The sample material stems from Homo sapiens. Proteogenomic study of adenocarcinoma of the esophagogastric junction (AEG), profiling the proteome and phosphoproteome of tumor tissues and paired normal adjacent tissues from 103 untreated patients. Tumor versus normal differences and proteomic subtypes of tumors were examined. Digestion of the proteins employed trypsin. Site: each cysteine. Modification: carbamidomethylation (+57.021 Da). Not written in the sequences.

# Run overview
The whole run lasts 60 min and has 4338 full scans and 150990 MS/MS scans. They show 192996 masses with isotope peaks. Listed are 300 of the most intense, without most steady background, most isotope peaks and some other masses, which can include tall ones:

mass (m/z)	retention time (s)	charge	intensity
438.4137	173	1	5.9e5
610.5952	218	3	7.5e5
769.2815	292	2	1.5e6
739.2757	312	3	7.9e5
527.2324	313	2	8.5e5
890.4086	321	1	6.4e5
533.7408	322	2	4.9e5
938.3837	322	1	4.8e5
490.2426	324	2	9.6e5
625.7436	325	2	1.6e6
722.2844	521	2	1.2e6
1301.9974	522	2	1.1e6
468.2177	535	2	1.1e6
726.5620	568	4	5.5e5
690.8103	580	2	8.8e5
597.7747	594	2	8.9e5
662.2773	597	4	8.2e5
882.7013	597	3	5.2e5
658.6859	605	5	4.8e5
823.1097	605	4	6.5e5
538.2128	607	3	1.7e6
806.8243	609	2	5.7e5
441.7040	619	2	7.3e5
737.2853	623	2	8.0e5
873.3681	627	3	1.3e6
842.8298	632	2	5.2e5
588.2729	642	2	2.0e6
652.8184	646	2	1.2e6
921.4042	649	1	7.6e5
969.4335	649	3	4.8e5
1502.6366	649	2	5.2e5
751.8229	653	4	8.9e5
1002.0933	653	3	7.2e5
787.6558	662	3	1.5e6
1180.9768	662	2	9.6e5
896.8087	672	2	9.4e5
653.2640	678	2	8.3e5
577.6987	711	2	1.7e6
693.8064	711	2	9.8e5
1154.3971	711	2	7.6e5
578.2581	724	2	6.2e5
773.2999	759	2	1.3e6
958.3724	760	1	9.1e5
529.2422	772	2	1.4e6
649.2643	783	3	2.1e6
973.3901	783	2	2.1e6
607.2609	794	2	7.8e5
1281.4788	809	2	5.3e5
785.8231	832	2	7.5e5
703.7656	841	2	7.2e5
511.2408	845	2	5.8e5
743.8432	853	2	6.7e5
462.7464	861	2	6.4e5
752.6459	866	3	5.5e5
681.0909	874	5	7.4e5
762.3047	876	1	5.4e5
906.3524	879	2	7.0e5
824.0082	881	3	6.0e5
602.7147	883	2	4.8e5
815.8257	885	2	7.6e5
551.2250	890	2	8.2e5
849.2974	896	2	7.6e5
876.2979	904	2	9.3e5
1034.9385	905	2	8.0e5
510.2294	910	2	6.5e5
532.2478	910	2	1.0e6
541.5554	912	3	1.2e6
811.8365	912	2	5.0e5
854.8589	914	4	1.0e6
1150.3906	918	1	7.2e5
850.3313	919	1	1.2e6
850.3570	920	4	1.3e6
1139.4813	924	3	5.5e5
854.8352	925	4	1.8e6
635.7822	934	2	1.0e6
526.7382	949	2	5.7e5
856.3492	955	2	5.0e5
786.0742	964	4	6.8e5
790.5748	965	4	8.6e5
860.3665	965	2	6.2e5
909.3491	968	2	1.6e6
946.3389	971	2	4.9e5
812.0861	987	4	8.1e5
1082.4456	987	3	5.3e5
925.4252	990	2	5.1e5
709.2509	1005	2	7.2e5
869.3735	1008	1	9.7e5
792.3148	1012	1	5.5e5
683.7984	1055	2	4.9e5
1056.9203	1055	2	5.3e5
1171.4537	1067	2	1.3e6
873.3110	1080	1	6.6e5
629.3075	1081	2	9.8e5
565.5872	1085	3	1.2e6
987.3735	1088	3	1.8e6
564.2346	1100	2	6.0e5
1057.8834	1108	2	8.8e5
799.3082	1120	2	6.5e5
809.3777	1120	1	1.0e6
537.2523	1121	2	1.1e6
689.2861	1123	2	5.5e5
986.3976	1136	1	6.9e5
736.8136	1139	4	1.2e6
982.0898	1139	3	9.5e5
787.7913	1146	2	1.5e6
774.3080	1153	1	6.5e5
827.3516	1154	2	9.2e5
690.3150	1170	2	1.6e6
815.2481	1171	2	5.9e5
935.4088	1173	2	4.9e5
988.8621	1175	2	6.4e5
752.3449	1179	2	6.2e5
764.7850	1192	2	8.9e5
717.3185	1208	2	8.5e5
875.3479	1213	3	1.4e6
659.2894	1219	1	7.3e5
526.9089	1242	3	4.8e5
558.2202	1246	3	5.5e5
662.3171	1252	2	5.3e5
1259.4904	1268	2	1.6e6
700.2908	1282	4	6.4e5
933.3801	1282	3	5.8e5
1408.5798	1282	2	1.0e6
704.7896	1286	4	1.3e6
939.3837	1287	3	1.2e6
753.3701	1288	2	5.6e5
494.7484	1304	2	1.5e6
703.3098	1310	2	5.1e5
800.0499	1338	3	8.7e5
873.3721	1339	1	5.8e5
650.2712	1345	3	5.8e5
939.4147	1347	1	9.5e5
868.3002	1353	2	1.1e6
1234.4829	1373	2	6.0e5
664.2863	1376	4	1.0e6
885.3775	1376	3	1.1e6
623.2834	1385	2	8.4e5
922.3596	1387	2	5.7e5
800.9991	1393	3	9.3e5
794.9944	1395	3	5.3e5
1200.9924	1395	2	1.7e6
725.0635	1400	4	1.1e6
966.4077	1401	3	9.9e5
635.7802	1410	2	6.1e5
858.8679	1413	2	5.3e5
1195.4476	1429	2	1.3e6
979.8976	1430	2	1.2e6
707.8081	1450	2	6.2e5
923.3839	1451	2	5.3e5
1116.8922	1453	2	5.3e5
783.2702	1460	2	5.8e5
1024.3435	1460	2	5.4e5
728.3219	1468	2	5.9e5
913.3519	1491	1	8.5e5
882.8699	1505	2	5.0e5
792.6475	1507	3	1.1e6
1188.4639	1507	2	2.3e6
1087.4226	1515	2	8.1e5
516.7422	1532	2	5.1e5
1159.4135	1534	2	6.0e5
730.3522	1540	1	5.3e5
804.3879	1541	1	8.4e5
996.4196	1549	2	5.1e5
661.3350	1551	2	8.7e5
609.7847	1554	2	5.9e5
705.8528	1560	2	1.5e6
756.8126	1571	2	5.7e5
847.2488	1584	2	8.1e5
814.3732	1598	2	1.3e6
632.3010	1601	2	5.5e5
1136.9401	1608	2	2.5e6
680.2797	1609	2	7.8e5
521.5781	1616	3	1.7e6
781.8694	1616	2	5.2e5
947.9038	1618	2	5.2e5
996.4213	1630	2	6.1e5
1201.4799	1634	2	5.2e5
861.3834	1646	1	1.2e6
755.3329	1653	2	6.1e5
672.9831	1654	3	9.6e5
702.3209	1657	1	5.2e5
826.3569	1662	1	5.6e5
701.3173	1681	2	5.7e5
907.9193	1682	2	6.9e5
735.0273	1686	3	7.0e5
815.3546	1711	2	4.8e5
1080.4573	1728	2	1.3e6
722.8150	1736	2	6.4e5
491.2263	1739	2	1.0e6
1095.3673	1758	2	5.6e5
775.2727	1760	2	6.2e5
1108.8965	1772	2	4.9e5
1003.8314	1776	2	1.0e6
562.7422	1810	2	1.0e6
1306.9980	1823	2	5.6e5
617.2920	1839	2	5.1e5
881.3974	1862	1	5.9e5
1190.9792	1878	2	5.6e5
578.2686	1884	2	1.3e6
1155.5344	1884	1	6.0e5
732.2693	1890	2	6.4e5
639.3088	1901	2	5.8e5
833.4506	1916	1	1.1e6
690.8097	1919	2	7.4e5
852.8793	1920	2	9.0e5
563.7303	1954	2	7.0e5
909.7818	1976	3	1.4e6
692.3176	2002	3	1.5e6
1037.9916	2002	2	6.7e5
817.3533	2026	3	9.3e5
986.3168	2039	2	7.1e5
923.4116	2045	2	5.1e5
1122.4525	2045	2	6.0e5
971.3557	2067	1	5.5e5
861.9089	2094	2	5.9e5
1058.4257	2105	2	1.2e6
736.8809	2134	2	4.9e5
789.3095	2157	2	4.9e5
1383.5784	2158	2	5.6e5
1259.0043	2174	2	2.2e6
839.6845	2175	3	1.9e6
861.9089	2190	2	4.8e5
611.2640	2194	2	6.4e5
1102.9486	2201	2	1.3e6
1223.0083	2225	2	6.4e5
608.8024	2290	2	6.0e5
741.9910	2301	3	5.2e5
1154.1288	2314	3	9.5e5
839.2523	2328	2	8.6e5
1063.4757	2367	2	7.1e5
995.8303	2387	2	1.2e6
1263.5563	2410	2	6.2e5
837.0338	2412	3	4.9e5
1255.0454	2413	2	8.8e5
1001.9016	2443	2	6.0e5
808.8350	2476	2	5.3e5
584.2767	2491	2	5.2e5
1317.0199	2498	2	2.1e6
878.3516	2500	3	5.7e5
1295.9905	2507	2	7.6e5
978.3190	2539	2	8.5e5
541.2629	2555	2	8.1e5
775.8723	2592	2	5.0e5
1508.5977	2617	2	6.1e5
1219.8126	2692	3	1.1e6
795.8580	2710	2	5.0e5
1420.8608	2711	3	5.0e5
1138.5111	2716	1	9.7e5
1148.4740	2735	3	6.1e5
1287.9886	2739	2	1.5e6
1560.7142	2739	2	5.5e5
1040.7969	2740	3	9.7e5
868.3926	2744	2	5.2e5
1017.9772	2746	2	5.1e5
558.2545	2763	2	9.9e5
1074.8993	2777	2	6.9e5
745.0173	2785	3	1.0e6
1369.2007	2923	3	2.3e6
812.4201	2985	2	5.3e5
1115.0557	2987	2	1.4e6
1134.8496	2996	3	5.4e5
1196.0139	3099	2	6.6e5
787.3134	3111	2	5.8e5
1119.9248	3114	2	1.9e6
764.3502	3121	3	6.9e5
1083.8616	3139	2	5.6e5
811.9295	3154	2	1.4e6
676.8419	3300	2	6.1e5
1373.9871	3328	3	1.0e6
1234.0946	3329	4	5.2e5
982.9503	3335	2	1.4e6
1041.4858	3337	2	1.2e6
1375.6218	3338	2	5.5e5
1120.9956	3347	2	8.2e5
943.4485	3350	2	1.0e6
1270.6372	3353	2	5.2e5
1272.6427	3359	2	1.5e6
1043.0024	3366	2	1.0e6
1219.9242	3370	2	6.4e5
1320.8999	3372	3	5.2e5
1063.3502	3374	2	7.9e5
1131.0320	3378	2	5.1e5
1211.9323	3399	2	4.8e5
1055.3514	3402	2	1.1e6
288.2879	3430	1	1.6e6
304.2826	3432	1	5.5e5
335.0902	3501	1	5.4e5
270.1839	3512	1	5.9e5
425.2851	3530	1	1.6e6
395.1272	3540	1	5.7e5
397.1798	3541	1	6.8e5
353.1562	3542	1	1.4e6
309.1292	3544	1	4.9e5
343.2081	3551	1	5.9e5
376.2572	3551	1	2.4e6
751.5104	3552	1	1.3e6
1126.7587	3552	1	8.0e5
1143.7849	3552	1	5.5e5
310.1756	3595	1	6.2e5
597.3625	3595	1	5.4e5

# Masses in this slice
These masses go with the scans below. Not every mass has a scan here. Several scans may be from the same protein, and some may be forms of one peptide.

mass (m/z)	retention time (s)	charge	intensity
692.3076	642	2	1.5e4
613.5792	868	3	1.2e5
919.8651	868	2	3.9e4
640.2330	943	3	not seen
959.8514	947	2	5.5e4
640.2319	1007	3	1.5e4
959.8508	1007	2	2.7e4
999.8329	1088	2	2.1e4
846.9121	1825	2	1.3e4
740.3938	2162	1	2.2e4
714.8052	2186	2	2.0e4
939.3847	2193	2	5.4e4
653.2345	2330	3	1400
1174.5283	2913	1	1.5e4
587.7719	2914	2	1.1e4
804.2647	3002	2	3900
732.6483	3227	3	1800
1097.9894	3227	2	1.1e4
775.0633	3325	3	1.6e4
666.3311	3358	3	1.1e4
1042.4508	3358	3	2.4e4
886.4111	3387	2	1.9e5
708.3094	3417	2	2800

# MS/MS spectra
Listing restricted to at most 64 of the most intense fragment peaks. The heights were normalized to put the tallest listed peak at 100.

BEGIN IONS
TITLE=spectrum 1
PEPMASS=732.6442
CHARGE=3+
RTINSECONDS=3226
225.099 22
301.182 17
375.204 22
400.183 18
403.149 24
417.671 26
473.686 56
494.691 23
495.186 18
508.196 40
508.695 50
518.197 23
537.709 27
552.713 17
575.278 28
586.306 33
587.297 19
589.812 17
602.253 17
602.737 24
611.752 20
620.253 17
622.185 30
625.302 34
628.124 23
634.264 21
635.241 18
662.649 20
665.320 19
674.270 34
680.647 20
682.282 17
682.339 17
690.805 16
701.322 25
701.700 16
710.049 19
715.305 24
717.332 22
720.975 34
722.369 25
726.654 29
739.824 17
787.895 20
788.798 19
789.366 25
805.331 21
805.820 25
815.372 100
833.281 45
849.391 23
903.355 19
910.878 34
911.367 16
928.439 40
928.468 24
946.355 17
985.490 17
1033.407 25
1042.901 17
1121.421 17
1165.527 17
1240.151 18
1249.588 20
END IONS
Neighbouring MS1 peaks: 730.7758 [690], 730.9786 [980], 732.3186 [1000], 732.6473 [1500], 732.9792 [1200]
Call: SHS[Phospho]TEPNLSSFLNDPNPMK with an M+1 precursor
How sure: possible, 55%
Competing matches: SHST[Phospho]EPNLSSFLNDPNPMK with an M+1 precursor (unlikely, 20%); S[Phospho]HSTEPNLSSFLNDPNPMK with an M+1 precursor (unlikely, 5%); none of these (unlikely, 20%)
Source protein: LIM and calponin homology domains-containing protein 1 (LIMCH1, Q9UPQ0)
Interpreted peaks (first sequence):
375.204	y3
586.306	y5
701.322	y6
815.372	y7
928.468	y8
1249.588	y11
625.302	y11++
225.099	b2
622.185	b5
833.281	b7
946.355	b8
473.686	b8++
1033.407	b9
634.264	b11++
690.805	b12++
805.331	b14++
910.878	b16++
508.196	b9-H2O++
508.695	b9-NH3++
682.282	b12-NH3++
726.654	parent-NH3+++

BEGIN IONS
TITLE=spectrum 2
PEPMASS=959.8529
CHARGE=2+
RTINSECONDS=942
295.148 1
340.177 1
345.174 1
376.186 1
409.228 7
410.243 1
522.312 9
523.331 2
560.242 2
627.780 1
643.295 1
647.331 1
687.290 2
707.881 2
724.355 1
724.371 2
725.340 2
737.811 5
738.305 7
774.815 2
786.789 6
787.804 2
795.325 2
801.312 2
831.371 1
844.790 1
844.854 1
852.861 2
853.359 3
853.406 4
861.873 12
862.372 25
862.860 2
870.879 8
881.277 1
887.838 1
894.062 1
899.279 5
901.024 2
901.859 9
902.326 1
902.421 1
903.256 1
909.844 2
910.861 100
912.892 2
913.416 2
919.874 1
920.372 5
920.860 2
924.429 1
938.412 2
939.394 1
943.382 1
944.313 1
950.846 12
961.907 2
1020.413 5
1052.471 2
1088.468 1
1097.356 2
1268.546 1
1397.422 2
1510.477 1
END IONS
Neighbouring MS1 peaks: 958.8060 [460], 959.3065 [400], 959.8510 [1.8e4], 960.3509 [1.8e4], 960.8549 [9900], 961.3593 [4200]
Call: GSSDGRGS[Phospho]DS[Phospho]ESDLPHR
How sure: confident, 98%
Competing matches: n/a
Source protein: LIM and calponin homology domains-containing protein 1 (LIMCH1, Q9UPQ0)
Interpreted peaks:
409.228	y3
522.312	y4
724.371	y6
853.406	y7
1020.413	y8
786.789	y13++
887.838	y15++
560.242	b6
899.279	b9
1510.477	b14
295.148	y2-NH3
737.811	y13-H3PO4++
795.325	y14-H3PO4++
801.312	b9-H3PO4
881.277	b9-H2O
1097.356	b11-H3PO4
910.861	parent-H3PO4++
950.846	parent-H2O++

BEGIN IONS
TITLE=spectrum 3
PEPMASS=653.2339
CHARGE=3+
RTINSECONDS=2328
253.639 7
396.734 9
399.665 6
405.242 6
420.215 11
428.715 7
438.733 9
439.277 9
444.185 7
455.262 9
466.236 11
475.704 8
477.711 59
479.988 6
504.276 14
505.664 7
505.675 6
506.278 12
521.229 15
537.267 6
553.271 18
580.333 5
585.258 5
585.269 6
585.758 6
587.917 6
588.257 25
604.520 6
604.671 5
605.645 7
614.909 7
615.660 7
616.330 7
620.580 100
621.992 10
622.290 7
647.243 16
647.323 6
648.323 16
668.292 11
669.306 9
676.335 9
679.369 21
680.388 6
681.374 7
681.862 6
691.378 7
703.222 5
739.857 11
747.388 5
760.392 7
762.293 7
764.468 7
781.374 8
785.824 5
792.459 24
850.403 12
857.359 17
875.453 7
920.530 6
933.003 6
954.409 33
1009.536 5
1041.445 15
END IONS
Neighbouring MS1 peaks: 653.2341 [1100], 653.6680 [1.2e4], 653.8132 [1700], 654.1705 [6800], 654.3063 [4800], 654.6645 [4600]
Call: HGRDDS[Phospho]FDS[Phospho]LDSFGSR
How sure: probable, 90%
Competing matches: n/a
Source protein: LIM and calponin homology domains-containing protein 1 (LIMCH1, Q9UPQ0)
Interpreted peaks:
466.236	y4
553.271	y5
668.292	y6
781.374	y7
505.675	b8++
703.222	b11++
850.403	y8-H3PO4
620.580	parent-H3PO4+++
647.243	parent-H2O+++

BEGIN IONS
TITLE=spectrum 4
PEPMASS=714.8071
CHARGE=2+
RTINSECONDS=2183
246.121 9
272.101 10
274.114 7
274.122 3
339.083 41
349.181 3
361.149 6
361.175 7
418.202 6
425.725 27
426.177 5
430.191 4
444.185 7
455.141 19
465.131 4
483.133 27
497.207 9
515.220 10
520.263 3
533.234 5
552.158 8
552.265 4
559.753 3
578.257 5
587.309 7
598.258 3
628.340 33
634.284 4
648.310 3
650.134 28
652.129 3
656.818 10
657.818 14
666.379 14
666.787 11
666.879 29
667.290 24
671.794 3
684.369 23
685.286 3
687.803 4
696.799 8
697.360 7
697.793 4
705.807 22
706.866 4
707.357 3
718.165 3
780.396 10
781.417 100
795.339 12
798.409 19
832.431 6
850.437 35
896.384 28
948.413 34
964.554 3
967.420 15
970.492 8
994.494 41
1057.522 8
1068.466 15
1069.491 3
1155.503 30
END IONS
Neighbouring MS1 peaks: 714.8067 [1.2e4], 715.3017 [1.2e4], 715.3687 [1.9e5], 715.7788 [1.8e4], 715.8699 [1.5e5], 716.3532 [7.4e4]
Call: SWSTATS[Phospho]PLGGER
How sure: confident, 99%
Competing matches: n/a
Source protein: LIM and calponin homology domains-containing protein 1 (LIMCH1, Q9UPQ0)
Interpreted peaks:
418.202	y4
628.340	y6
795.339	y7
896.384	y8
967.420	y9
1068.466	y10
1155.503	y11
578.257	y11++
274.122	b2
361.149	b3
533.234	b5
634.284	b6
697.360	y7-H3PO4
349.181	y7-H3PO4++
798.409	y8-H3PO4
970.492	y10-H3PO4
1057.522	y11-H3PO4
444.185	b4-H2O
515.220	b5-H2O
246.121	a2
705.807	parent-H2O++

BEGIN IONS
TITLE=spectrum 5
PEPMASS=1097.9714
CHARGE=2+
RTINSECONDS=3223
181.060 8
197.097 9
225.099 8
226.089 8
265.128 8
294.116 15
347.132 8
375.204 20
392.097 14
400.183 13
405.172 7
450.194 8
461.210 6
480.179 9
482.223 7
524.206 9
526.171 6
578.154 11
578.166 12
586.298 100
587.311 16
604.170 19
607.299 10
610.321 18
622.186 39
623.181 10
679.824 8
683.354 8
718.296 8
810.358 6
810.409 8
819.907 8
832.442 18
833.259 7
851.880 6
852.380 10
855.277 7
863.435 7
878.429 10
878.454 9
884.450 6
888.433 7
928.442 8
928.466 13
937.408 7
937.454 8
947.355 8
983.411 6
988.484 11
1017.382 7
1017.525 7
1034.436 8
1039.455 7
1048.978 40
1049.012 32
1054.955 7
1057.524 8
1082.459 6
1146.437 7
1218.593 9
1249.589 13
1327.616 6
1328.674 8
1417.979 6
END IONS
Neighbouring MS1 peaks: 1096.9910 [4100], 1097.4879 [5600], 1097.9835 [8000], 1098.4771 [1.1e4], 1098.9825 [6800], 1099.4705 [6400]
Call: SHS[Phospho]TEPNLSSFLNDPNPMK
How sure: likely, 65%
Competing matches: S[Phospho]HSTEPNLSSFLNDPNPMK (unlikely, 25%)
Source protein: LIM and calponin homology domains-containing protein 1 (LIMCH1, Q9UPQ0)
Interpreted peaks (first sequence):
375.204	y3
586.298	y5
928.466	y8
1249.589	y11
225.099	b2
392.097	b3
622.186	b5
1057.524	y9-H2O
294.116	b3-H3PO4
524.206	b5-H3PO4
604.170	b5-H2O
1048.978	parent-H3PO4++

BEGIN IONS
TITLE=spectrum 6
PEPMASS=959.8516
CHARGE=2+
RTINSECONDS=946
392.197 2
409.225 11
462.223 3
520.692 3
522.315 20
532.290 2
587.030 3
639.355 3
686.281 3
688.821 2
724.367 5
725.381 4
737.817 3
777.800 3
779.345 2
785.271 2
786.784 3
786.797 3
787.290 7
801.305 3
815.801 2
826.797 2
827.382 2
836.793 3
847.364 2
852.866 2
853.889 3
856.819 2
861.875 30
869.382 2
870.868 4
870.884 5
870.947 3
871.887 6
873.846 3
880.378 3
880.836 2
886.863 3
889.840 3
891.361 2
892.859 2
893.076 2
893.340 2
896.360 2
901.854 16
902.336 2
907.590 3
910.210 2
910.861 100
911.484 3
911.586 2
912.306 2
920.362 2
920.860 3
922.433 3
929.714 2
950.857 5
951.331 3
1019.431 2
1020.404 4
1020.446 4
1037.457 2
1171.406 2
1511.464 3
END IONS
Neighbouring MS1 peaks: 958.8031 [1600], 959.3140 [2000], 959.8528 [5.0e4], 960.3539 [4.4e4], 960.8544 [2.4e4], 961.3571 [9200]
The same precursor as scan 2 and at about the same time. The peaks in common include that scan's y3, y4, y6, y8 and y13++.
Call: GSSDGRGS[Phospho]DS[Phospho]ESDLPHR
How sure: likely, 70%
Competing matches: GSSDGRGS[Phospho]DSES[Phospho]DLPHR (unlikely, 15%); none of these (unlikely, 15%)
Source protein: LIM and calponin homology domains-containing protein 1 (LIMCH1, Q9UPQ0)
Interpreted peaks (first sequence):
409.225	y3
522.315	y4
724.367	y6
1020.404	y8
786.797	y13++
392.197	y3-NH3
922.433	y8-H3PO4
1037.457	y9-H3PO4
737.817	y13-H3PO4++
777.800	y13-H2O++
686.281	b8-H3PO4
801.305	b9-H3PO4
910.861	parent-H3PO4++
950.857	parent-H2O++
951.331	parent-NH3++

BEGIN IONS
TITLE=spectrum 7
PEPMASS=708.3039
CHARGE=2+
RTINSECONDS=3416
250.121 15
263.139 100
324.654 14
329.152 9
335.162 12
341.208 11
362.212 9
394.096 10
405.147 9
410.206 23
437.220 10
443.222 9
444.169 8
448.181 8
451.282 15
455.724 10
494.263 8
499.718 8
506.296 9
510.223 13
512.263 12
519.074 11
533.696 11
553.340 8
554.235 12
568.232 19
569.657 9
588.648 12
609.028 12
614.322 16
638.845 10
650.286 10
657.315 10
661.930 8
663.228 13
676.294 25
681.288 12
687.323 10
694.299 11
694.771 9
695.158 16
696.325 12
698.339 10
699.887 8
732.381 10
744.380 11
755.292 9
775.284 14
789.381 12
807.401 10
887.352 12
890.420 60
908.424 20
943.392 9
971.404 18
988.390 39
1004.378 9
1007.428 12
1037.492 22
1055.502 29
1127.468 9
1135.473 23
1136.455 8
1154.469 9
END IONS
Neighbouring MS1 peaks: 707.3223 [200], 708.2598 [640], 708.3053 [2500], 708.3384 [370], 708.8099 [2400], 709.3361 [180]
Call: S[Phospho]PEPEATLTFPF
How sure: likely, 75%
Competing matches: SPEPEAT[Phospho]LTFPF (unlikely, 10%); none of these (unlikely, 15%)
Source protein: LIM and calponin homology domains-containing protein 1 (LIMCH1, Q9UPQ0)
Interpreted peaks (first sequence):
263.139	y2
410.206	y3
394.096	b3
694.299	b7-H3PO4
807.401	b8-H3PO4
887.352	b8-H2O
908.424	b9-H3PO4
988.390	b9-H2O
1055.502	b10-H3PO4
1135.473	b10-H2O

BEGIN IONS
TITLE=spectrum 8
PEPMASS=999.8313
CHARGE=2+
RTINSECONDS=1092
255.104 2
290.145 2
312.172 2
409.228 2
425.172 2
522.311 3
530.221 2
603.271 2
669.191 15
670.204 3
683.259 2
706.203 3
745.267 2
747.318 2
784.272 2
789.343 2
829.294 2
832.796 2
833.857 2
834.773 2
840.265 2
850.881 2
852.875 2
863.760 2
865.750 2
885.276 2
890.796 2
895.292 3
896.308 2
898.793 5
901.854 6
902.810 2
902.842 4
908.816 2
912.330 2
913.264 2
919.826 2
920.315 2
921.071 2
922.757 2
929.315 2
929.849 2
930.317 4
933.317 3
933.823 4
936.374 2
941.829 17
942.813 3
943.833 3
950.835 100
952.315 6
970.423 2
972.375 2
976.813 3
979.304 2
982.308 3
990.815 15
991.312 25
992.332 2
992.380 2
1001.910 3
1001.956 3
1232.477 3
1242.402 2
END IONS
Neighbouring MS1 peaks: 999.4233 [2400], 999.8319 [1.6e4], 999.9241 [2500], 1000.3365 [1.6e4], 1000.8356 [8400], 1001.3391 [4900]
Call: unknown

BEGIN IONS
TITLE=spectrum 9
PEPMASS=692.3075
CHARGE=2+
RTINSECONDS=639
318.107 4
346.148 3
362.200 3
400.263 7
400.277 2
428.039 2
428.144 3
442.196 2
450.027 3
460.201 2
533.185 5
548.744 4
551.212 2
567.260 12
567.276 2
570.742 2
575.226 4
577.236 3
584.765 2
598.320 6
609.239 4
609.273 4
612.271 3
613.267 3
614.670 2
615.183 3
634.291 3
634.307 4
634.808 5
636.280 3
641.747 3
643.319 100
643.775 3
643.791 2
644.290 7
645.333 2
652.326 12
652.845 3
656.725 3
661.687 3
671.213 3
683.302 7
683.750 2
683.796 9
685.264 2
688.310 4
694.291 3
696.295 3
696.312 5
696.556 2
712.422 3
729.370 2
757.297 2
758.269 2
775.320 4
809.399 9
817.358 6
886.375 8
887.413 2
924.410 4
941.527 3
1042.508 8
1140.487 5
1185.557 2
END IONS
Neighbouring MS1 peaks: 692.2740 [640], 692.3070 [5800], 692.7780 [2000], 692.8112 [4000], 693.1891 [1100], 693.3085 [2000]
Call: KDTDDIES[Phospho]PKR
How sure: confident, 99%
Competing matches: n/a
Source protein: LIM and calponin homology domains-containing protein 1 (LIMCH1, Q9UPQ0)
Interpreted peaks:
400.263	y3
567.260	y4
696.295	y5
924.410	y7
1140.487	y9
570.742	y9++
460.201	b4
575.226	b5
688.310	b6
817.358	b7
598.320	y5-H3PO4
1042.508	y9-H3PO4
886.375	b8-H3PO4
643.319	parent-H3PO4++
683.302	parent-H2O++
683.796	parent-NH3++

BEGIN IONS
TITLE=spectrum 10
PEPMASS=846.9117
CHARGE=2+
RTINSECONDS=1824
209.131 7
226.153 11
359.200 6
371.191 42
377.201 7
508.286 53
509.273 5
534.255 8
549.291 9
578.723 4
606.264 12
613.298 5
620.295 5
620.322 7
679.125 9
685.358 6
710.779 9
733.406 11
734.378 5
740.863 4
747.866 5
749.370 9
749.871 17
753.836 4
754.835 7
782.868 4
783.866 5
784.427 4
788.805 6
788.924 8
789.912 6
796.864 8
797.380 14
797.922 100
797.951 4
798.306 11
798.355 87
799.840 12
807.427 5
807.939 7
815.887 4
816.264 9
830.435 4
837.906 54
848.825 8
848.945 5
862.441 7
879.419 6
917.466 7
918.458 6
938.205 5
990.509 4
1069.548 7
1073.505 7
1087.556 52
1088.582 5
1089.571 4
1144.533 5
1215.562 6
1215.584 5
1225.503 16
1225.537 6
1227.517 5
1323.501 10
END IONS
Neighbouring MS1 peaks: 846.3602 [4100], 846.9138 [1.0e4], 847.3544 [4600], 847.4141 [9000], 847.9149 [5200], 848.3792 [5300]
Call: KPNS[Phospho]VPQELAATTEK
How sure: confident, 99%
Competing matches: n/a
Source protein: LIM and calponin homology domains-containing protein 1 (LIMCH1, Q9UPQ0)
Interpreted peaks:
377.201	y3
549.291	y5
620.322	y6
733.406	y7
862.441	y8
990.509	y9
1087.556	y10
782.868	y14++
226.153	b2
606.264	b5
1073.505	b9
1144.533	b10
1215.584	b11
1069.548	y10-H2O
685.358	y13-H3PO4++
209.131	b2-NH3
508.286	b5-H3PO4
797.922	parent-H3PO4++
837.906	parent-H2O++
371.191	int. QEL

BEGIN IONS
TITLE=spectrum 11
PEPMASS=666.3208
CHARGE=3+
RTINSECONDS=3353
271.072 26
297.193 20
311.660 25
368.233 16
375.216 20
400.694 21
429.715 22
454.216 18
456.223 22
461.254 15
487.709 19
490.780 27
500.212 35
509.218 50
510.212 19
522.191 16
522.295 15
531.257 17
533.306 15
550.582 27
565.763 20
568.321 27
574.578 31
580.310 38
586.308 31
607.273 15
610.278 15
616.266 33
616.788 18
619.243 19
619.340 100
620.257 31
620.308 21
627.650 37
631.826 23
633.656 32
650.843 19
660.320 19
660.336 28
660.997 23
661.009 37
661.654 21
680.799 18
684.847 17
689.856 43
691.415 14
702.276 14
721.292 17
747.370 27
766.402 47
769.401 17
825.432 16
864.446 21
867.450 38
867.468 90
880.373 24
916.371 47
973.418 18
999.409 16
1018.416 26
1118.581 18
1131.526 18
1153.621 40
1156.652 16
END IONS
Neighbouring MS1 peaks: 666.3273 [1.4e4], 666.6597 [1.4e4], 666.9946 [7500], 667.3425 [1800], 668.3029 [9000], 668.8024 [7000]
Call: PKS[Phospho]PEPEATLTFPFLDK
How sure: confident, 99%
Competing matches: n/a
Source protein: LIM and calponin homology domains-containing protein 1 (LIMCH1, Q9UPQ0)
Interpreted peaks:
522.295	y4
619.340	y5
766.402	y6
867.468	y7
490.780	y8++
689.856	y12++
619.243	b5
916.371	b8
509.218	b9++
565.763	b10++
747.370	b7-H3PO4
999.409	b9-H2O
500.212	b9-H2O++
607.273	b11-H2O++
633.656	parent-H3PO4+++
660.320	parent-H2O+++
522.191	int. KS[Phospho]PE

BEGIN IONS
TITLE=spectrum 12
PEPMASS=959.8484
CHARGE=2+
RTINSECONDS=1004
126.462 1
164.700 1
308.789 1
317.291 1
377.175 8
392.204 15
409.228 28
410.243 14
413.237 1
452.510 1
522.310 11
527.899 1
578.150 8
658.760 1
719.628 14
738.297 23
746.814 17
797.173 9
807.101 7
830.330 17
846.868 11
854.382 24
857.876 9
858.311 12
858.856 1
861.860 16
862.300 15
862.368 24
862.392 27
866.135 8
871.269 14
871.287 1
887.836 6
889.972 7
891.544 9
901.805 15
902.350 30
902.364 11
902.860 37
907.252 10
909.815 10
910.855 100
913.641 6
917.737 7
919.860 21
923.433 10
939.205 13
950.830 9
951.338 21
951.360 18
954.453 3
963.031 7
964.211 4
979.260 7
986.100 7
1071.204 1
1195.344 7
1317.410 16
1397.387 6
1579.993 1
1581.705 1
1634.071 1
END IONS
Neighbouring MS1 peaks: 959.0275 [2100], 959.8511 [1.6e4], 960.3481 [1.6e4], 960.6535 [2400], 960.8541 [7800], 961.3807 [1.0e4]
Same precursor as scan 2. A modification may sit on another residue here, which would move the fragments between the two sites. Recurring here: scan 2's y3, y4 and y15++.
Call: GSS[Phospho]DGRGS[Phospho]DSESDLPHR
How sure: possible, 50%
Competing matches: GS[Phospho]SDGRGS[Phospho]DSESDLPHR (unlikely, 30%); none of these (unlikely, 20%)
Source protein: LIM and calponin homology domains-containing protein 1 (LIMCH1, Q9UPQ0), if the peptide is right
Interpreted peaks (first sequence):
409.228	y3
522.310	y4
746.814	y13++
887.836	y15++
979.260	b9
1195.344	b11
1397.387	b13
392.204	y3-NH3
923.433	y8-NH3
738.297	y13-NH3++
910.855	parent-H3PO4++
950.830	parent-H2O++
951.338	parent-NH3++

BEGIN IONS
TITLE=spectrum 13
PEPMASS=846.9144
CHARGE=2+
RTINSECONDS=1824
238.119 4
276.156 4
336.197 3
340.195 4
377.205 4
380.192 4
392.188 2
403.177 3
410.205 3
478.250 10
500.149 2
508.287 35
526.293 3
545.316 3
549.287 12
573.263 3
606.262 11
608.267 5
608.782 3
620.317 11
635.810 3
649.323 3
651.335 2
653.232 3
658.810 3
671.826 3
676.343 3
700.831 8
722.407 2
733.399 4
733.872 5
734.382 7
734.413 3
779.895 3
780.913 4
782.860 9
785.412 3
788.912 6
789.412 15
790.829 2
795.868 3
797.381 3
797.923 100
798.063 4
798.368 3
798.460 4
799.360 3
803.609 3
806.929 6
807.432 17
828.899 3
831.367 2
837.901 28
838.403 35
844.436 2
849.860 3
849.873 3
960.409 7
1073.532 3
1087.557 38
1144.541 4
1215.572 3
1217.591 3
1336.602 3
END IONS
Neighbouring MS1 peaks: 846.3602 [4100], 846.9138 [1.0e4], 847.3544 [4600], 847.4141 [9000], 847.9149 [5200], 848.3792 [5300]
The same precursor as scan 10 and at about the same time. Recurring here: that scan's b10, b11, y3, y5, y6, y7, y10 and y14++.
Call: KPNS[Phospho]VPQELAATTEK
How sure: confident, 99%
Competing matches: n/a
Source protein: LIM and calponin homology domains-containing protein 1 (LIMCH1, Q9UPQ0)
Interpreted peaks:
276.156	y2
377.205	y3
478.250	y4
549.287	y5
620.317	y6
733.399	y7
1087.557	y10
782.860	y14++
340.195	b3
606.262	b5
831.367	b7
960.409	b8
1144.541	b10
1215.572	b11
658.810	b12++
844.436	y8-H2O
1336.602	y12-NH3
733.872	y14-H3PO4++
508.287	b5-H3PO4
700.831	b13-NH3++
797.923	parent-H3PO4++
837.901	parent-H2O++
838.403	parent-NH3++
403.177	int. ATTE

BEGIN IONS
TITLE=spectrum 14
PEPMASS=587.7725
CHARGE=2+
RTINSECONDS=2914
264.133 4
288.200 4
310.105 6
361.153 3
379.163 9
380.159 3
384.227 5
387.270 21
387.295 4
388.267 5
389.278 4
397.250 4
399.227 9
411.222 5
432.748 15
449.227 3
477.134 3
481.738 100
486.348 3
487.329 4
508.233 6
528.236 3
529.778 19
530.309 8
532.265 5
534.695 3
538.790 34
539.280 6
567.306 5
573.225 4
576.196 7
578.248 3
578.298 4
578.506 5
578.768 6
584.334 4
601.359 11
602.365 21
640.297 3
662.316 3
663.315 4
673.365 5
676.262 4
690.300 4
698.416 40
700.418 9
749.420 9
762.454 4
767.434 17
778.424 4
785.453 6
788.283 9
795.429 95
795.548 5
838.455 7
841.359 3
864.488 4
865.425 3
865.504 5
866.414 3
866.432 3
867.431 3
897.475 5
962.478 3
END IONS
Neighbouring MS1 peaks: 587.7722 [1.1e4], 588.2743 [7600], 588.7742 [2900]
Call: [Gln->pyro-Glu]-QTPS[Phospho]PDVVLR
How sure: confident, 99%
Competing matches: n/a
Source protein: LIM and calponin homology domains-containing protein 1 (LIMCH1, Q9UPQ0)
Interpreted peaks:
288.200	y2
387.270	y3
486.348	y4
601.359	y5
698.416	y6
865.425	y7
962.478	y8
481.738	y8++
532.265	y9++
477.134	b4
788.283	b7
584.334	y5-NH3
767.434	y7-H3PO4
384.227	y7-H3PO4++
864.488	y8-H3PO4
432.748	y8-H3PO4++
379.163	b4-H3PO4
690.300	b7-H3PO4
538.790	parent-H3PO4++
578.768	parent-H2O++
411.222	int. PDVV

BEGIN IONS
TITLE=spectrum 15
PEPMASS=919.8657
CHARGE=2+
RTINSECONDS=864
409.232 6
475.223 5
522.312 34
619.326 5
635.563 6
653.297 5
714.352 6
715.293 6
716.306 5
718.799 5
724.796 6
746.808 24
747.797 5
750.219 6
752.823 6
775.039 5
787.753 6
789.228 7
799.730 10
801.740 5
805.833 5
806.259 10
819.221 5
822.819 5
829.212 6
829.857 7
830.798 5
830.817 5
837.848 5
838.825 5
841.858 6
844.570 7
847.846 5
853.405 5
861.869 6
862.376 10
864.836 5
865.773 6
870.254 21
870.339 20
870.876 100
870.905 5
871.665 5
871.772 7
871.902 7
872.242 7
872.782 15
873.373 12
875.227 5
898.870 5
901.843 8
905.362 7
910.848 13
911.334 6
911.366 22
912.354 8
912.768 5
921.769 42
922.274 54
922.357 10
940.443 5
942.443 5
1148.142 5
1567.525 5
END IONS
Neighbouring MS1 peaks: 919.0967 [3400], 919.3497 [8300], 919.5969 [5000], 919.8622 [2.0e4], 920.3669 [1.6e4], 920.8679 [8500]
Against scan 2, the neutral mass is about 79.97 Da lighter. The peaks in common include that scan's y3, y4 and y7. Moved by the same mass, divided by the ion's charge: scan 2's y8 to 940.443, y13++ to 746.808, y15++ to 847.846.
Call: GSSDGRGS[Phospho]DSESDLPHR
How sure: probable, 85%
Competing matches: none of these (unlikely, 15%)
Source protein: LIM and calponin homology domains-containing protein 1 (LIMCH1, Q9UPQ0)
Interpreted peaks:
409.232	y3
522.312	y4
853.405	y7
940.443	y8
746.808	y13++
847.846	y15++
619.326	y5-H2O
838.825	y15-H2O++
715.293	b15-H3PO4++
870.876	parent-H3PO4++
910.848	parent-H2O++
911.366	parent-NH3++

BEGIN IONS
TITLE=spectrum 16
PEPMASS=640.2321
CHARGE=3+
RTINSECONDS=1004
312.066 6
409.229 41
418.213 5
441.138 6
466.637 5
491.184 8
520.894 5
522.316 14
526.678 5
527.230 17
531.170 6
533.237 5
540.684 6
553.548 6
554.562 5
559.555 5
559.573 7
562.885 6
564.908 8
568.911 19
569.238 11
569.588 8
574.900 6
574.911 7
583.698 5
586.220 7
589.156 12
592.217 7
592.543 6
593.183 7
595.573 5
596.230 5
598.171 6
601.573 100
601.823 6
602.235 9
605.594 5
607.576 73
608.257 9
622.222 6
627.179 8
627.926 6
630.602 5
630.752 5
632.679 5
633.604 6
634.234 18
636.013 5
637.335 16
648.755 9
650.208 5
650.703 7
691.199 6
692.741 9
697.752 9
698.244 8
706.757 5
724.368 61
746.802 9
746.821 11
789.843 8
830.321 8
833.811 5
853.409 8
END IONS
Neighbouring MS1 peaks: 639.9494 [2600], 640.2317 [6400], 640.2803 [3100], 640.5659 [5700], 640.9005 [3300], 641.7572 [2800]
Call: GSS[Phospho]DGRGS[Phospho]DSESDLPHR
How sure: unlikely, 30%
Competing matches: GS[Phospho]SDGRGS[Phospho]DSESDLPHR (unlikely, 30%); GSS[Phospho]DGRGSDS[Phospho]ESDLPHR (unlikely, 10%); GS[Phospho]SDGRGSDS[Phospho]ESDLPHR (unlikely, 10%); none of these (unlikely, 20%)
Source protein: LIM and calponin homology domains-containing protein 1 (LIMCH1, Q9UPQ0), if the peptide is right
Interpreted peaks (first sequence):
409.229	y3
522.316	y4
637.335	y5
724.368	y6
853.409	y7
746.821	y13++
592.217	y15+++
598.171	b11++
418.213	y7-H2O++
441.138	b9-H3PO4++
589.156	b11-H2O++
632.679	b12-H2O++
650.208	b13-H3PO4++
706.757	b14-H3PO4++
607.576	parent-H3PO4+++
634.234	parent-H2O+++

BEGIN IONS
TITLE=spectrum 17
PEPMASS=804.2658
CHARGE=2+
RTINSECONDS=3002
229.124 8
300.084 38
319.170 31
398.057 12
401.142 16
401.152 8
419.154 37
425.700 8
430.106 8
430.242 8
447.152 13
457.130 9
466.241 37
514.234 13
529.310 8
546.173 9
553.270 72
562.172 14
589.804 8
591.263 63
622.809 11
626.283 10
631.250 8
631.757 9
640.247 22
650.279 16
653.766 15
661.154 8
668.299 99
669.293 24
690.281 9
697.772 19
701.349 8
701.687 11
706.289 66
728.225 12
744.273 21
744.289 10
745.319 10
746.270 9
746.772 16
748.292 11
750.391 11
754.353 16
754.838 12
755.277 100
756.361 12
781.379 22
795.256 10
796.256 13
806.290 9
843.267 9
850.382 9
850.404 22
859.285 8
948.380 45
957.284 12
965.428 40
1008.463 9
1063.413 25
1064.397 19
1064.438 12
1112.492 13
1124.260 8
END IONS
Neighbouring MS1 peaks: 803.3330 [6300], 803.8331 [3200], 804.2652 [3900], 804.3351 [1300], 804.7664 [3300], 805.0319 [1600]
Compared with scan 3, the neutral mass is about 350.16 Da lighter. The peaks in common include that scan's y4, y5, y6 and y7.
Call: DDS[Phospho]FDS[Phospho]LDSFGSR
How sure: confident, 99%
Competing matches: n/a
Source protein: LIM and calponin homology domains-containing protein 1 (LIMCH1, Q9UPQ0)
Interpreted peaks:
319.170	y3
466.241	y4
553.270	y5
668.299	y6
781.379	y7
948.380	y8
1063.413	y9
398.057	b3
650.279	y6-H2O
850.404	y8-H3PO4
425.700	y8-H3PO4++
965.428	y9-H3PO4
1112.492	y10-H3PO4
640.247	y11-H3PO4++
697.772	y12-H3PO4++
300.084	b3-H3PO4
447.152	b4-H3PO4
562.172	b5-H3PO4
957.284	b8-H3PO4
755.277	parent-H3PO4++
795.256	parent-H2O++

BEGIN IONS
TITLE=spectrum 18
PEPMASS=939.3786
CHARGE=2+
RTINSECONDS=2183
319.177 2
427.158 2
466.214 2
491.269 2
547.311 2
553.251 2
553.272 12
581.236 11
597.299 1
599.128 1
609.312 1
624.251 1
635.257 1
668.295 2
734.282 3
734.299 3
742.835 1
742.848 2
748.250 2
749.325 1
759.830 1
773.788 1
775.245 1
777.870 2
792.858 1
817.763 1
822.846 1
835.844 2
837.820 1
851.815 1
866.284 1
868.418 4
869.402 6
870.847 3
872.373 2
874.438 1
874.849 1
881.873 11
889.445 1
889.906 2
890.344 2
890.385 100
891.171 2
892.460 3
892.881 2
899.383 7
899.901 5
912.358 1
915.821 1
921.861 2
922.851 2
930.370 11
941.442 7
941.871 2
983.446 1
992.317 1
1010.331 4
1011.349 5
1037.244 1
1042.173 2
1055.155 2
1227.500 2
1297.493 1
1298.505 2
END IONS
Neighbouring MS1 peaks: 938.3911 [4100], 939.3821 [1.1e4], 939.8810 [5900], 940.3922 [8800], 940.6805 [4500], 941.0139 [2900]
Against scan 17, this peptide measures about 270.23 Da heavier. The peaks in common include scan 17's y3, y5 and y6.
Call: HGRDDS[Phospho]FDSLDSFGSR
How sure: confident, 99%
Competing matches: n/a
Source protein: LIM and calponin homology domains-containing protein 1 (LIMCH1, Q9UPQ0)
Interpreted peaks:
319.177	y3
553.272	y5
668.295	y6
868.418	y8
983.446	y9
1297.493	y11
870.847	y15++
466.214	b4
581.236	b5
748.250	b6
1010.331	b8
912.358	b8-H3PO4
992.317	b8-H2O
1227.500	b11-H3PO4
759.830	b14-H3PO4++
553.251	a5
890.385	parent-H3PO4++
930.370	parent-H2O++

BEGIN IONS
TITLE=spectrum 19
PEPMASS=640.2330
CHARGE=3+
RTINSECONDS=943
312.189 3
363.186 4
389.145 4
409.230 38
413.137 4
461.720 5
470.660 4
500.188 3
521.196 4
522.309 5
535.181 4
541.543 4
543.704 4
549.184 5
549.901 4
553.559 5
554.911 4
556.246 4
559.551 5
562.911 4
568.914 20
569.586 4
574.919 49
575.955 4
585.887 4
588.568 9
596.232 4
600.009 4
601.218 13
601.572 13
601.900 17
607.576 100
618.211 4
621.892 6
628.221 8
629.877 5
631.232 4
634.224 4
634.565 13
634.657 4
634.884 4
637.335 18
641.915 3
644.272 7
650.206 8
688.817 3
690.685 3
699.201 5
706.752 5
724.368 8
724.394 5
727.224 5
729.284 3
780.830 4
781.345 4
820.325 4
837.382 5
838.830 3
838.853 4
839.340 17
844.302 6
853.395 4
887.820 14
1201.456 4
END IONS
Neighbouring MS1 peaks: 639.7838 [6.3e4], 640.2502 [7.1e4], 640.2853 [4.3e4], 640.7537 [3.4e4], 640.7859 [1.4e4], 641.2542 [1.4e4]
The same neutral mass as scan 2, at another charge and at about the same time. The peaks in common include scan 2's y3, y4, y6, y7 and y15++.
Call: GSSDGRGS[Phospho]DS[Phospho]ESDLPHR
How sure: likely, 75%
Competing matches: GSS[Phospho]DGRGSDS[Phospho]ESDLPHR (unlikely, 10%); none of these (unlikely, 15%)
Source protein: LIM and calponin homology domains-containing protein 1 (LIMCH1, Q9UPQ0)
Interpreted peaks (first sequence):
409.230	y3
522.309	y4
637.335	y5
724.368	y6
853.395	y7
844.302	y14++
887.820	y15++
699.201	b13++
461.720	y8-H3PO4++
631.232	y11-H3PO4++
838.830	y15-H3PO4++
549.184	b11-H3PO4++
650.206	b13-H3PO4++
690.685	b13-NH3++
706.752	b14-H3PO4++
607.576	parent-H3PO4+++
634.224	parent-H2O+++
634.565	parent-NH3+++

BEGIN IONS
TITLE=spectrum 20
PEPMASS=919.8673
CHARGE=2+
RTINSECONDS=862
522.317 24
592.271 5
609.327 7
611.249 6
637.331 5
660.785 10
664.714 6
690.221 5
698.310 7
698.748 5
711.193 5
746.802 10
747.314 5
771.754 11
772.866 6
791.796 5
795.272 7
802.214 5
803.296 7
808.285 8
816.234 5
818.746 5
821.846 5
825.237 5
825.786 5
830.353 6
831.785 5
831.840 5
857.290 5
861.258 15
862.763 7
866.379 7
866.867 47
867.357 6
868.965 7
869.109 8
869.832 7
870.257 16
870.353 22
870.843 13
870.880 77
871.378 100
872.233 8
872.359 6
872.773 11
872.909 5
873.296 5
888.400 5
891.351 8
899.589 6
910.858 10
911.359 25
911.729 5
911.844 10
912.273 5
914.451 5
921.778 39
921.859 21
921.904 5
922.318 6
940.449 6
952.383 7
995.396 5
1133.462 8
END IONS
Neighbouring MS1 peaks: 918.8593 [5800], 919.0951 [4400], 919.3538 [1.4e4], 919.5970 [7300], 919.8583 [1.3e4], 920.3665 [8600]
The same precursor as scan 15 and at about the same time. Recurring here: scan 15's y4, y8 and y13++.
Call: GSSDGRGS[Phospho]DSESDLPHR
How sure: possible, 60%
Competing matches: GSS[Phospho]DGRGSDSESDLPHR (unlikely, 15%); GS[Phospho]SDGRGSDSESDLPHR (unlikely, 10%); GSSDGRGSDS[Phospho]ESDLPHR (unlikely, 5%); none of these (unlikely, 10%)
Source protein: LIM and calponin homology domains-containing protein 1 (LIMCH1, Q9UPQ0)
Interpreted peaks (first sequence):
522.317	y4
637.331	y5
940.449	y8
746.802	y13++
891.351	y16++
870.880	parent-H3PO4++
910.858	parent-H2O++
911.359	parent-NH3++
871.378	parent-H3PO4++ iso1

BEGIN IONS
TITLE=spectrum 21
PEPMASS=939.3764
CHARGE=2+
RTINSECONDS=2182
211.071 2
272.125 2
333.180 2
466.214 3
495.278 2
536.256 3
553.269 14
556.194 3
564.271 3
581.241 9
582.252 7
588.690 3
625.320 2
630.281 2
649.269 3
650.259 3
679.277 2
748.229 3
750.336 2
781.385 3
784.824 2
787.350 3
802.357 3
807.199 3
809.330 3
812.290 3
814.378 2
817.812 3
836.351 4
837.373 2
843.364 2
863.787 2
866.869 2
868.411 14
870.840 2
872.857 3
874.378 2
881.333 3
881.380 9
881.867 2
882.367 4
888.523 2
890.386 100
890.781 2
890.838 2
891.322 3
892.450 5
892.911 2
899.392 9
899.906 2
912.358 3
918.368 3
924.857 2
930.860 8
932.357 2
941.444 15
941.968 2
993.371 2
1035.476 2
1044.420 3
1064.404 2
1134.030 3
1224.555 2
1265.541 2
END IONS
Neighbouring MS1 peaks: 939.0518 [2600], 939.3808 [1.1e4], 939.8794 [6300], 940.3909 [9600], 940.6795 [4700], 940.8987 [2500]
Same precursor as scan 18 and at about the same time. Shared peaks include scan 18's b4, b5, y5, y8 and y15++.
Call: HGRDDS[Phospho]FDSLDSFGSR
How sure: probable, 90%
Competing matches: n/a
Source protein: LIM and calponin homology domains-containing protein 1 (LIMCH1, Q9UPQ0)
Interpreted peaks:
553.269	y5
781.385	y7
868.411	y8
870.840	y15++
466.214	b4
581.241	b5
748.229	b6
333.180	b3-H2O
650.259	b6-H3PO4
912.358	b8-H3PO4
890.386	parent-H3PO4++
930.860	parent-NH3++

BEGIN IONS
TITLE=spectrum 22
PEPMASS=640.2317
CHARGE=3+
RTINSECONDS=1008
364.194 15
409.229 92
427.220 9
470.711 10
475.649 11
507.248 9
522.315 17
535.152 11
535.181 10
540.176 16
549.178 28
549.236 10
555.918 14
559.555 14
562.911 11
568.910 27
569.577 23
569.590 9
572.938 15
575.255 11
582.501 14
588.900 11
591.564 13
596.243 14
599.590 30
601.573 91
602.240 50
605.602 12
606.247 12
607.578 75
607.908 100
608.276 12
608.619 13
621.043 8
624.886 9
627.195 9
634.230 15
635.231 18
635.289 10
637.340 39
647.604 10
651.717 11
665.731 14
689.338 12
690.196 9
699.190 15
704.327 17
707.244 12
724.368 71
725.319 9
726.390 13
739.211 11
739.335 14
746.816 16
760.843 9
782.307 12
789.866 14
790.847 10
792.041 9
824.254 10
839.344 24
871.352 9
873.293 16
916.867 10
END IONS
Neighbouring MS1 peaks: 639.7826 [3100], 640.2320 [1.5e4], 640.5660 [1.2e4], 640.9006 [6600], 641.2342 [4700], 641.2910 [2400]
Call: GS[Phospho]SDGRGS[Phospho]DSESDLPHR
How sure: unlikely, 25%
Competing matches: GSS[Phospho]DGRGS[Phospho]DSESDLPHR (unlikely, 20%); GS[Phospho]SDGRGSDS[Phospho]ESDLPHR (unlikely, 20%); GSS[Phospho]DGRGSDS[Phospho]ESDLPHR (unlikely, 15%); none of these (unlikely, 20%)
Source protein: LIM and calponin homology domains-containing protein 1 (LIMCH1, Q9UPQ0)
Interpreted peaks (first sequence):
409.229	y3
522.315	y4
637.340	y5
724.368	y6
427.220	y7++
746.816	y13++
699.190	b13++
839.344	y15-NH3++
549.178	b11-H3PO4++
690.196	b13-H2O++
607.578	parent-H3PO4+++
634.230	parent-H2O+++
607.908	parent-H3PO4+++ iso1

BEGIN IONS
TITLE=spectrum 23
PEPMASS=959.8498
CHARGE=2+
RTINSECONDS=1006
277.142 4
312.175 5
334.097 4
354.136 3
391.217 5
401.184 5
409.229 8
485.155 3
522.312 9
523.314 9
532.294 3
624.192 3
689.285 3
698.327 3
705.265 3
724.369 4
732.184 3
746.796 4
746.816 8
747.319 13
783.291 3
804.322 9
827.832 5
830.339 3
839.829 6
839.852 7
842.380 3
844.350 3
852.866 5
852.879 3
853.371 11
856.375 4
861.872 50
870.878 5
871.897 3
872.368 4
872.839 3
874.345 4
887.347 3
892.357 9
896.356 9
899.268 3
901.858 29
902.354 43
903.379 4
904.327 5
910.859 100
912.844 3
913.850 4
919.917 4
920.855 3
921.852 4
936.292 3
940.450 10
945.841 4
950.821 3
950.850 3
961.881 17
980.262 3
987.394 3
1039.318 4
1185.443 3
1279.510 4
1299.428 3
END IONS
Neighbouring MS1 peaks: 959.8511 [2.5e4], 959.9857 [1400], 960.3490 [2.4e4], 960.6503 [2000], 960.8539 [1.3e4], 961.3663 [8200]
The same precursor as scan 2. A modification may sit on another residue here, which would move the fragments between the two sites. Shared peaks include scan 2's y3, y4 and y6.
Call: GSS[Phospho]DGRGS[Phospho]DSESDLPHR
How sure: likely, 65%
Competing matches: GS[Phospho]SDGRGS[Phospho]DSESDLPHR (unlikely, 25%)
Source protein: LIM and calponin homology domains-containing protein 1 (LIMCH1, Q9UPQ0)
Interpreted peaks (first sequence):
312.175	y2
409.229	y3
522.312	y4
724.369	y6
940.450	y8
1279.510	y11
746.816	y13++
804.322	y14++
391.217	y3-H2O
910.859	parent-H3PO4++
950.850	parent-H2O++
747.319	y13++ iso1

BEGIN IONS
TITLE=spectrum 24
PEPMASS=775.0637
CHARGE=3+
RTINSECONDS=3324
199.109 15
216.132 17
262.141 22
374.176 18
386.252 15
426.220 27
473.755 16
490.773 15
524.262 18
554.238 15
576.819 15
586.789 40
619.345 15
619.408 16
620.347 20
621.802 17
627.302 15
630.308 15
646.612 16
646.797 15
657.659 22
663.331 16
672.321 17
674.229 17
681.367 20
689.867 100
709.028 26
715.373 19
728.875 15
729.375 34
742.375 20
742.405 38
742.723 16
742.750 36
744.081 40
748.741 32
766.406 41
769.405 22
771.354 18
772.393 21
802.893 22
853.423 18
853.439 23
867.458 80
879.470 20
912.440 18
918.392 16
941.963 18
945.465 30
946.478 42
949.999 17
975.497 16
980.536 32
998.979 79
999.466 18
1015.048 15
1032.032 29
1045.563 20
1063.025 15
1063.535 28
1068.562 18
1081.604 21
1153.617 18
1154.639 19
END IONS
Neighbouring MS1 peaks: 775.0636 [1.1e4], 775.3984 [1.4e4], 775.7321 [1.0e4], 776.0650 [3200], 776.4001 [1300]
Compared with scan 11, the neutral mass is about 326.23 Da heavier. The peaks in common include scan 11's y5, y6, y7, y8++ and y12++. Moved by the same mass, divided by the ion's charge: scan 11's b5 to 945.465 (b8 here), b9++ to 672.321 (b12++ here), b10++ to 728.875 (b13++ here).
Call: VVKPKS[Phospho]PEPEATLTFPFLDK
How sure: confident, 99%
Competing matches: n/a
Source protein: LIM and calponin homology domains-containing protein 1 (LIMCH1, Q9UPQ0)
Interpreted peaks:
262.141	y2
619.345	y5
766.406	y6
867.458	y7
980.536	y8
490.773	y8++
1081.604	y9
576.819	y10++
689.867	y12++
802.893	y14++
998.979	y17++
1063.025	y18++
945.465	b8
621.802	b11++
672.321	b12++
728.875	b13++
941.963	y16-NH3++
949.999	y17-H3PO4++
663.331	b12-H2O++
742.405	parent-H3PO4+++
769.405	parent-NH3+++
1063.535	y18++ iso1

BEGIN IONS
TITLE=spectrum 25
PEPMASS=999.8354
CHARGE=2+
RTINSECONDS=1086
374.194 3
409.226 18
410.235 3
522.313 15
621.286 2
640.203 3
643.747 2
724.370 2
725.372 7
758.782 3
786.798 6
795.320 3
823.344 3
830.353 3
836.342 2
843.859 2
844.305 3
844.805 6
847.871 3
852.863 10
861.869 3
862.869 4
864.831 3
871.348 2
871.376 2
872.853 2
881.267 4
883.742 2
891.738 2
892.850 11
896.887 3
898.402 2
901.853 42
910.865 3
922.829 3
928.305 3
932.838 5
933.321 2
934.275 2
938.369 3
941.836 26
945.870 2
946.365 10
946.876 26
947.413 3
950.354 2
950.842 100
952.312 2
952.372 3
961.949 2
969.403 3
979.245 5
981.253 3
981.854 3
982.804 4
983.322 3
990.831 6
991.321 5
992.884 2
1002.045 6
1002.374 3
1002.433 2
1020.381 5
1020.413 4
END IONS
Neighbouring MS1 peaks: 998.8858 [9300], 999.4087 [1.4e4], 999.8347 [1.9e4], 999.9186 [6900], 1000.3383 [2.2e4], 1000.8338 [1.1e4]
Call: GSS[Phospho]DGRGS[Phospho]DS[Phospho]ESDLPHR
How sure: possible, 40%
Competing matches: GS[Phospho]SDGRGS[Phospho]DS[Phospho]ESDLPHR (unlikely, 15%); GSS[Phospho]DGRGS[Phospho]DSES[Phospho]DLPHR (unlikely, 10%); none of these (unlikely, 35%)
Source protein: LIM and calponin homology domains-containing protein 1 (LIMCH1, Q9UPQ0), if the peptide is right
Interpreted peaks (first sequence):
409.226	y3
522.313	y4
724.370	y6
1020.413	y8
786.798	y13++
844.305	y14++
640.203	b6
979.245	b9
795.320	y14-H3PO4++
881.267	b9-H3PO4
950.842	parent-H3PO4++
990.831	parent-H2O++
991.321	parent-NH3++

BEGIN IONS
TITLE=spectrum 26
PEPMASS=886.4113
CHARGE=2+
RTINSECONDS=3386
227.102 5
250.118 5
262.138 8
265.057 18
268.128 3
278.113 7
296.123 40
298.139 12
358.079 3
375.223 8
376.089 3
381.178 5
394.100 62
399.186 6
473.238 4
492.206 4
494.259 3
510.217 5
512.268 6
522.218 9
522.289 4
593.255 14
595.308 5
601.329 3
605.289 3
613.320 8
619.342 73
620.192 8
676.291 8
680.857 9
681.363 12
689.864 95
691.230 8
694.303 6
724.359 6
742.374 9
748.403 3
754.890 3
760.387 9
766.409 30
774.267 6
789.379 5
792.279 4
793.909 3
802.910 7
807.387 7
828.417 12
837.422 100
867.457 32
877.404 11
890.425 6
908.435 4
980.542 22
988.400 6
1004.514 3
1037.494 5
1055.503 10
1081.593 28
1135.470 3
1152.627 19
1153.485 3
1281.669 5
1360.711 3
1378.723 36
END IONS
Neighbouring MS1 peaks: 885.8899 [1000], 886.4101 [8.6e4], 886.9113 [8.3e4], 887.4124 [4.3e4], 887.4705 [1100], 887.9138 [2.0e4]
Against scan 11, the neutral mass is about 225.13 Da lighter. The peaks in common include that scan's y4, y5, y6, y7 and y12++. Moved by the same mass: that scan's b8 to 691.230 (b6 here).
Call: S[Phospho]PEPEATLTFPFLDK
How sure: confident, 99%
Competing matches: n/a
Source protein: LIM and calponin homology domains-containing protein 1 (LIMCH1, Q9UPQ0)
Interpreted peaks:
262.138	y2
375.223	y3
522.289	y4
619.342	y5
766.409	y6
867.457	y7
980.542	y8
1081.593	y9
1152.627	y10
1281.669	y11
1378.723	y12
689.864	y12++
802.910	y14++
265.057	b2
394.100	b3
620.192	b5
691.230	b6
792.279	b7
1153.485	b10
601.329	y5-H2O
748.403	y6-H2O
1360.711	y12-H2O
680.857	y12-H2O++
793.909	y14-H2O++
296.123	b3-H3PO4
376.089	b3-H2O
522.218	b5-H3PO4
593.255	b6-H3PO4
694.303	b7-H3PO4
774.267	b7-H2O
807.387	b8-H3PO4
908.435	b9-H3PO4
988.400	b9-H2O
1055.503	b10-H3PO4
1135.470	b10-H2O
837.422	parent-H3PO4++
877.404	parent-H2O++
227.102	int. PE
298.139	int. PEA
399.186	int. PEAT
473.238	int. PFLD
512.268	int. PEATL
613.320	int. PEATLT
681.363	y12-H2O++ iso1

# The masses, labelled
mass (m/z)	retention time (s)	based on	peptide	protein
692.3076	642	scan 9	KDTDDIES[Phospho]PKR	LIMCH1
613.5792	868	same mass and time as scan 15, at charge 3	GSSDGRGS[Phospho]DSESDLPHR	LIMCH1
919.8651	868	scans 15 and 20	GSSDGRGS[Phospho]DSESDLPHR	LIMCH1
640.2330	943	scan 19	GSSDGRGS[Phospho]DS[Phospho]ESDLPHR (site uncertain)	LIMCH1
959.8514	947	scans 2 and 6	GSSDGRGS[Phospho]DS[Phospho]ESDLPHR	LIMCH1
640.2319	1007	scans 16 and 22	GSS[Phospho]DGRGS[Phospho]DSESDLPHR (only a guess)	LIMCH1, if the peptide is right
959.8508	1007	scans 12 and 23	GSS[Phospho]DGRGS[Phospho]DSESDLPHR (site uncertain)	LIMCH1
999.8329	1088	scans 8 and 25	GSS[Phospho]DGRGS[Phospho]DS[Phospho]ESDLPHR (only a guess)	LIMCH1, if the peptide is right
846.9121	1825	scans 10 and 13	KPNS[Phospho]VPQELAATTEK	LIMCH1
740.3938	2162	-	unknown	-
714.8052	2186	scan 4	SWSTATS[Phospho]PLGGER	LIMCH1
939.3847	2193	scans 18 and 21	HGRDDS[Phospho]FDSLDSFGSR	LIMCH1
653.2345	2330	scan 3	HGRDDS[Phospho]FDS[Phospho]LDSFGSR	LIMCH1
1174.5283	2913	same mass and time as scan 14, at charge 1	[Gln->pyro-Glu]-QTPS[Phospho]PDVVLR	LIMCH1
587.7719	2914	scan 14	[Gln->pyro-Glu]-QTPS[Phospho]PDVVLR	LIMCH1
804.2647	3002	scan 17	DDS[Phospho]FDS[Phospho]LDSFGSR	LIMCH1
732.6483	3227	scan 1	SHS[Phospho]TEPNLSSFLNDPNPMK with an M+1 precursor (site uncertain)	LIMCH1
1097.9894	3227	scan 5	SHS[Phospho]TEPNLSSFLNDPNPMK (site uncertain)	LIMCH1
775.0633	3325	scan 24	VVKPKS[Phospho]PEPEATLTFPFLDK	LIMCH1
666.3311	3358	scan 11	PKS[Phospho]PEPEATLTFPFLDK	LIMCH1
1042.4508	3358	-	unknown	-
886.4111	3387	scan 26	S[Phospho]PEPEATLTFPFLDK	LIMCH1
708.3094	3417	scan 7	S[Phospho]PEPEATLTFPF (site uncertain)	LIMCH1

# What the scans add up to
- Scans 1, 2, 3, 4, 5, 6, 7, 9, 10, 11, 13, 14, 15, 17, 18, 19, 20, 21, 22, 23, 24 and 26: 12 peptides of LIM and calponin homology domains-containing protein 1 (LIMCH1, Q9UPQ0). These scans cover residues 162-172, 196-211, 214-240, 297-309, 469-487, 618-632 and 713-732 of its 1083 residues. Scans 12, 16 and 25 may belong here too.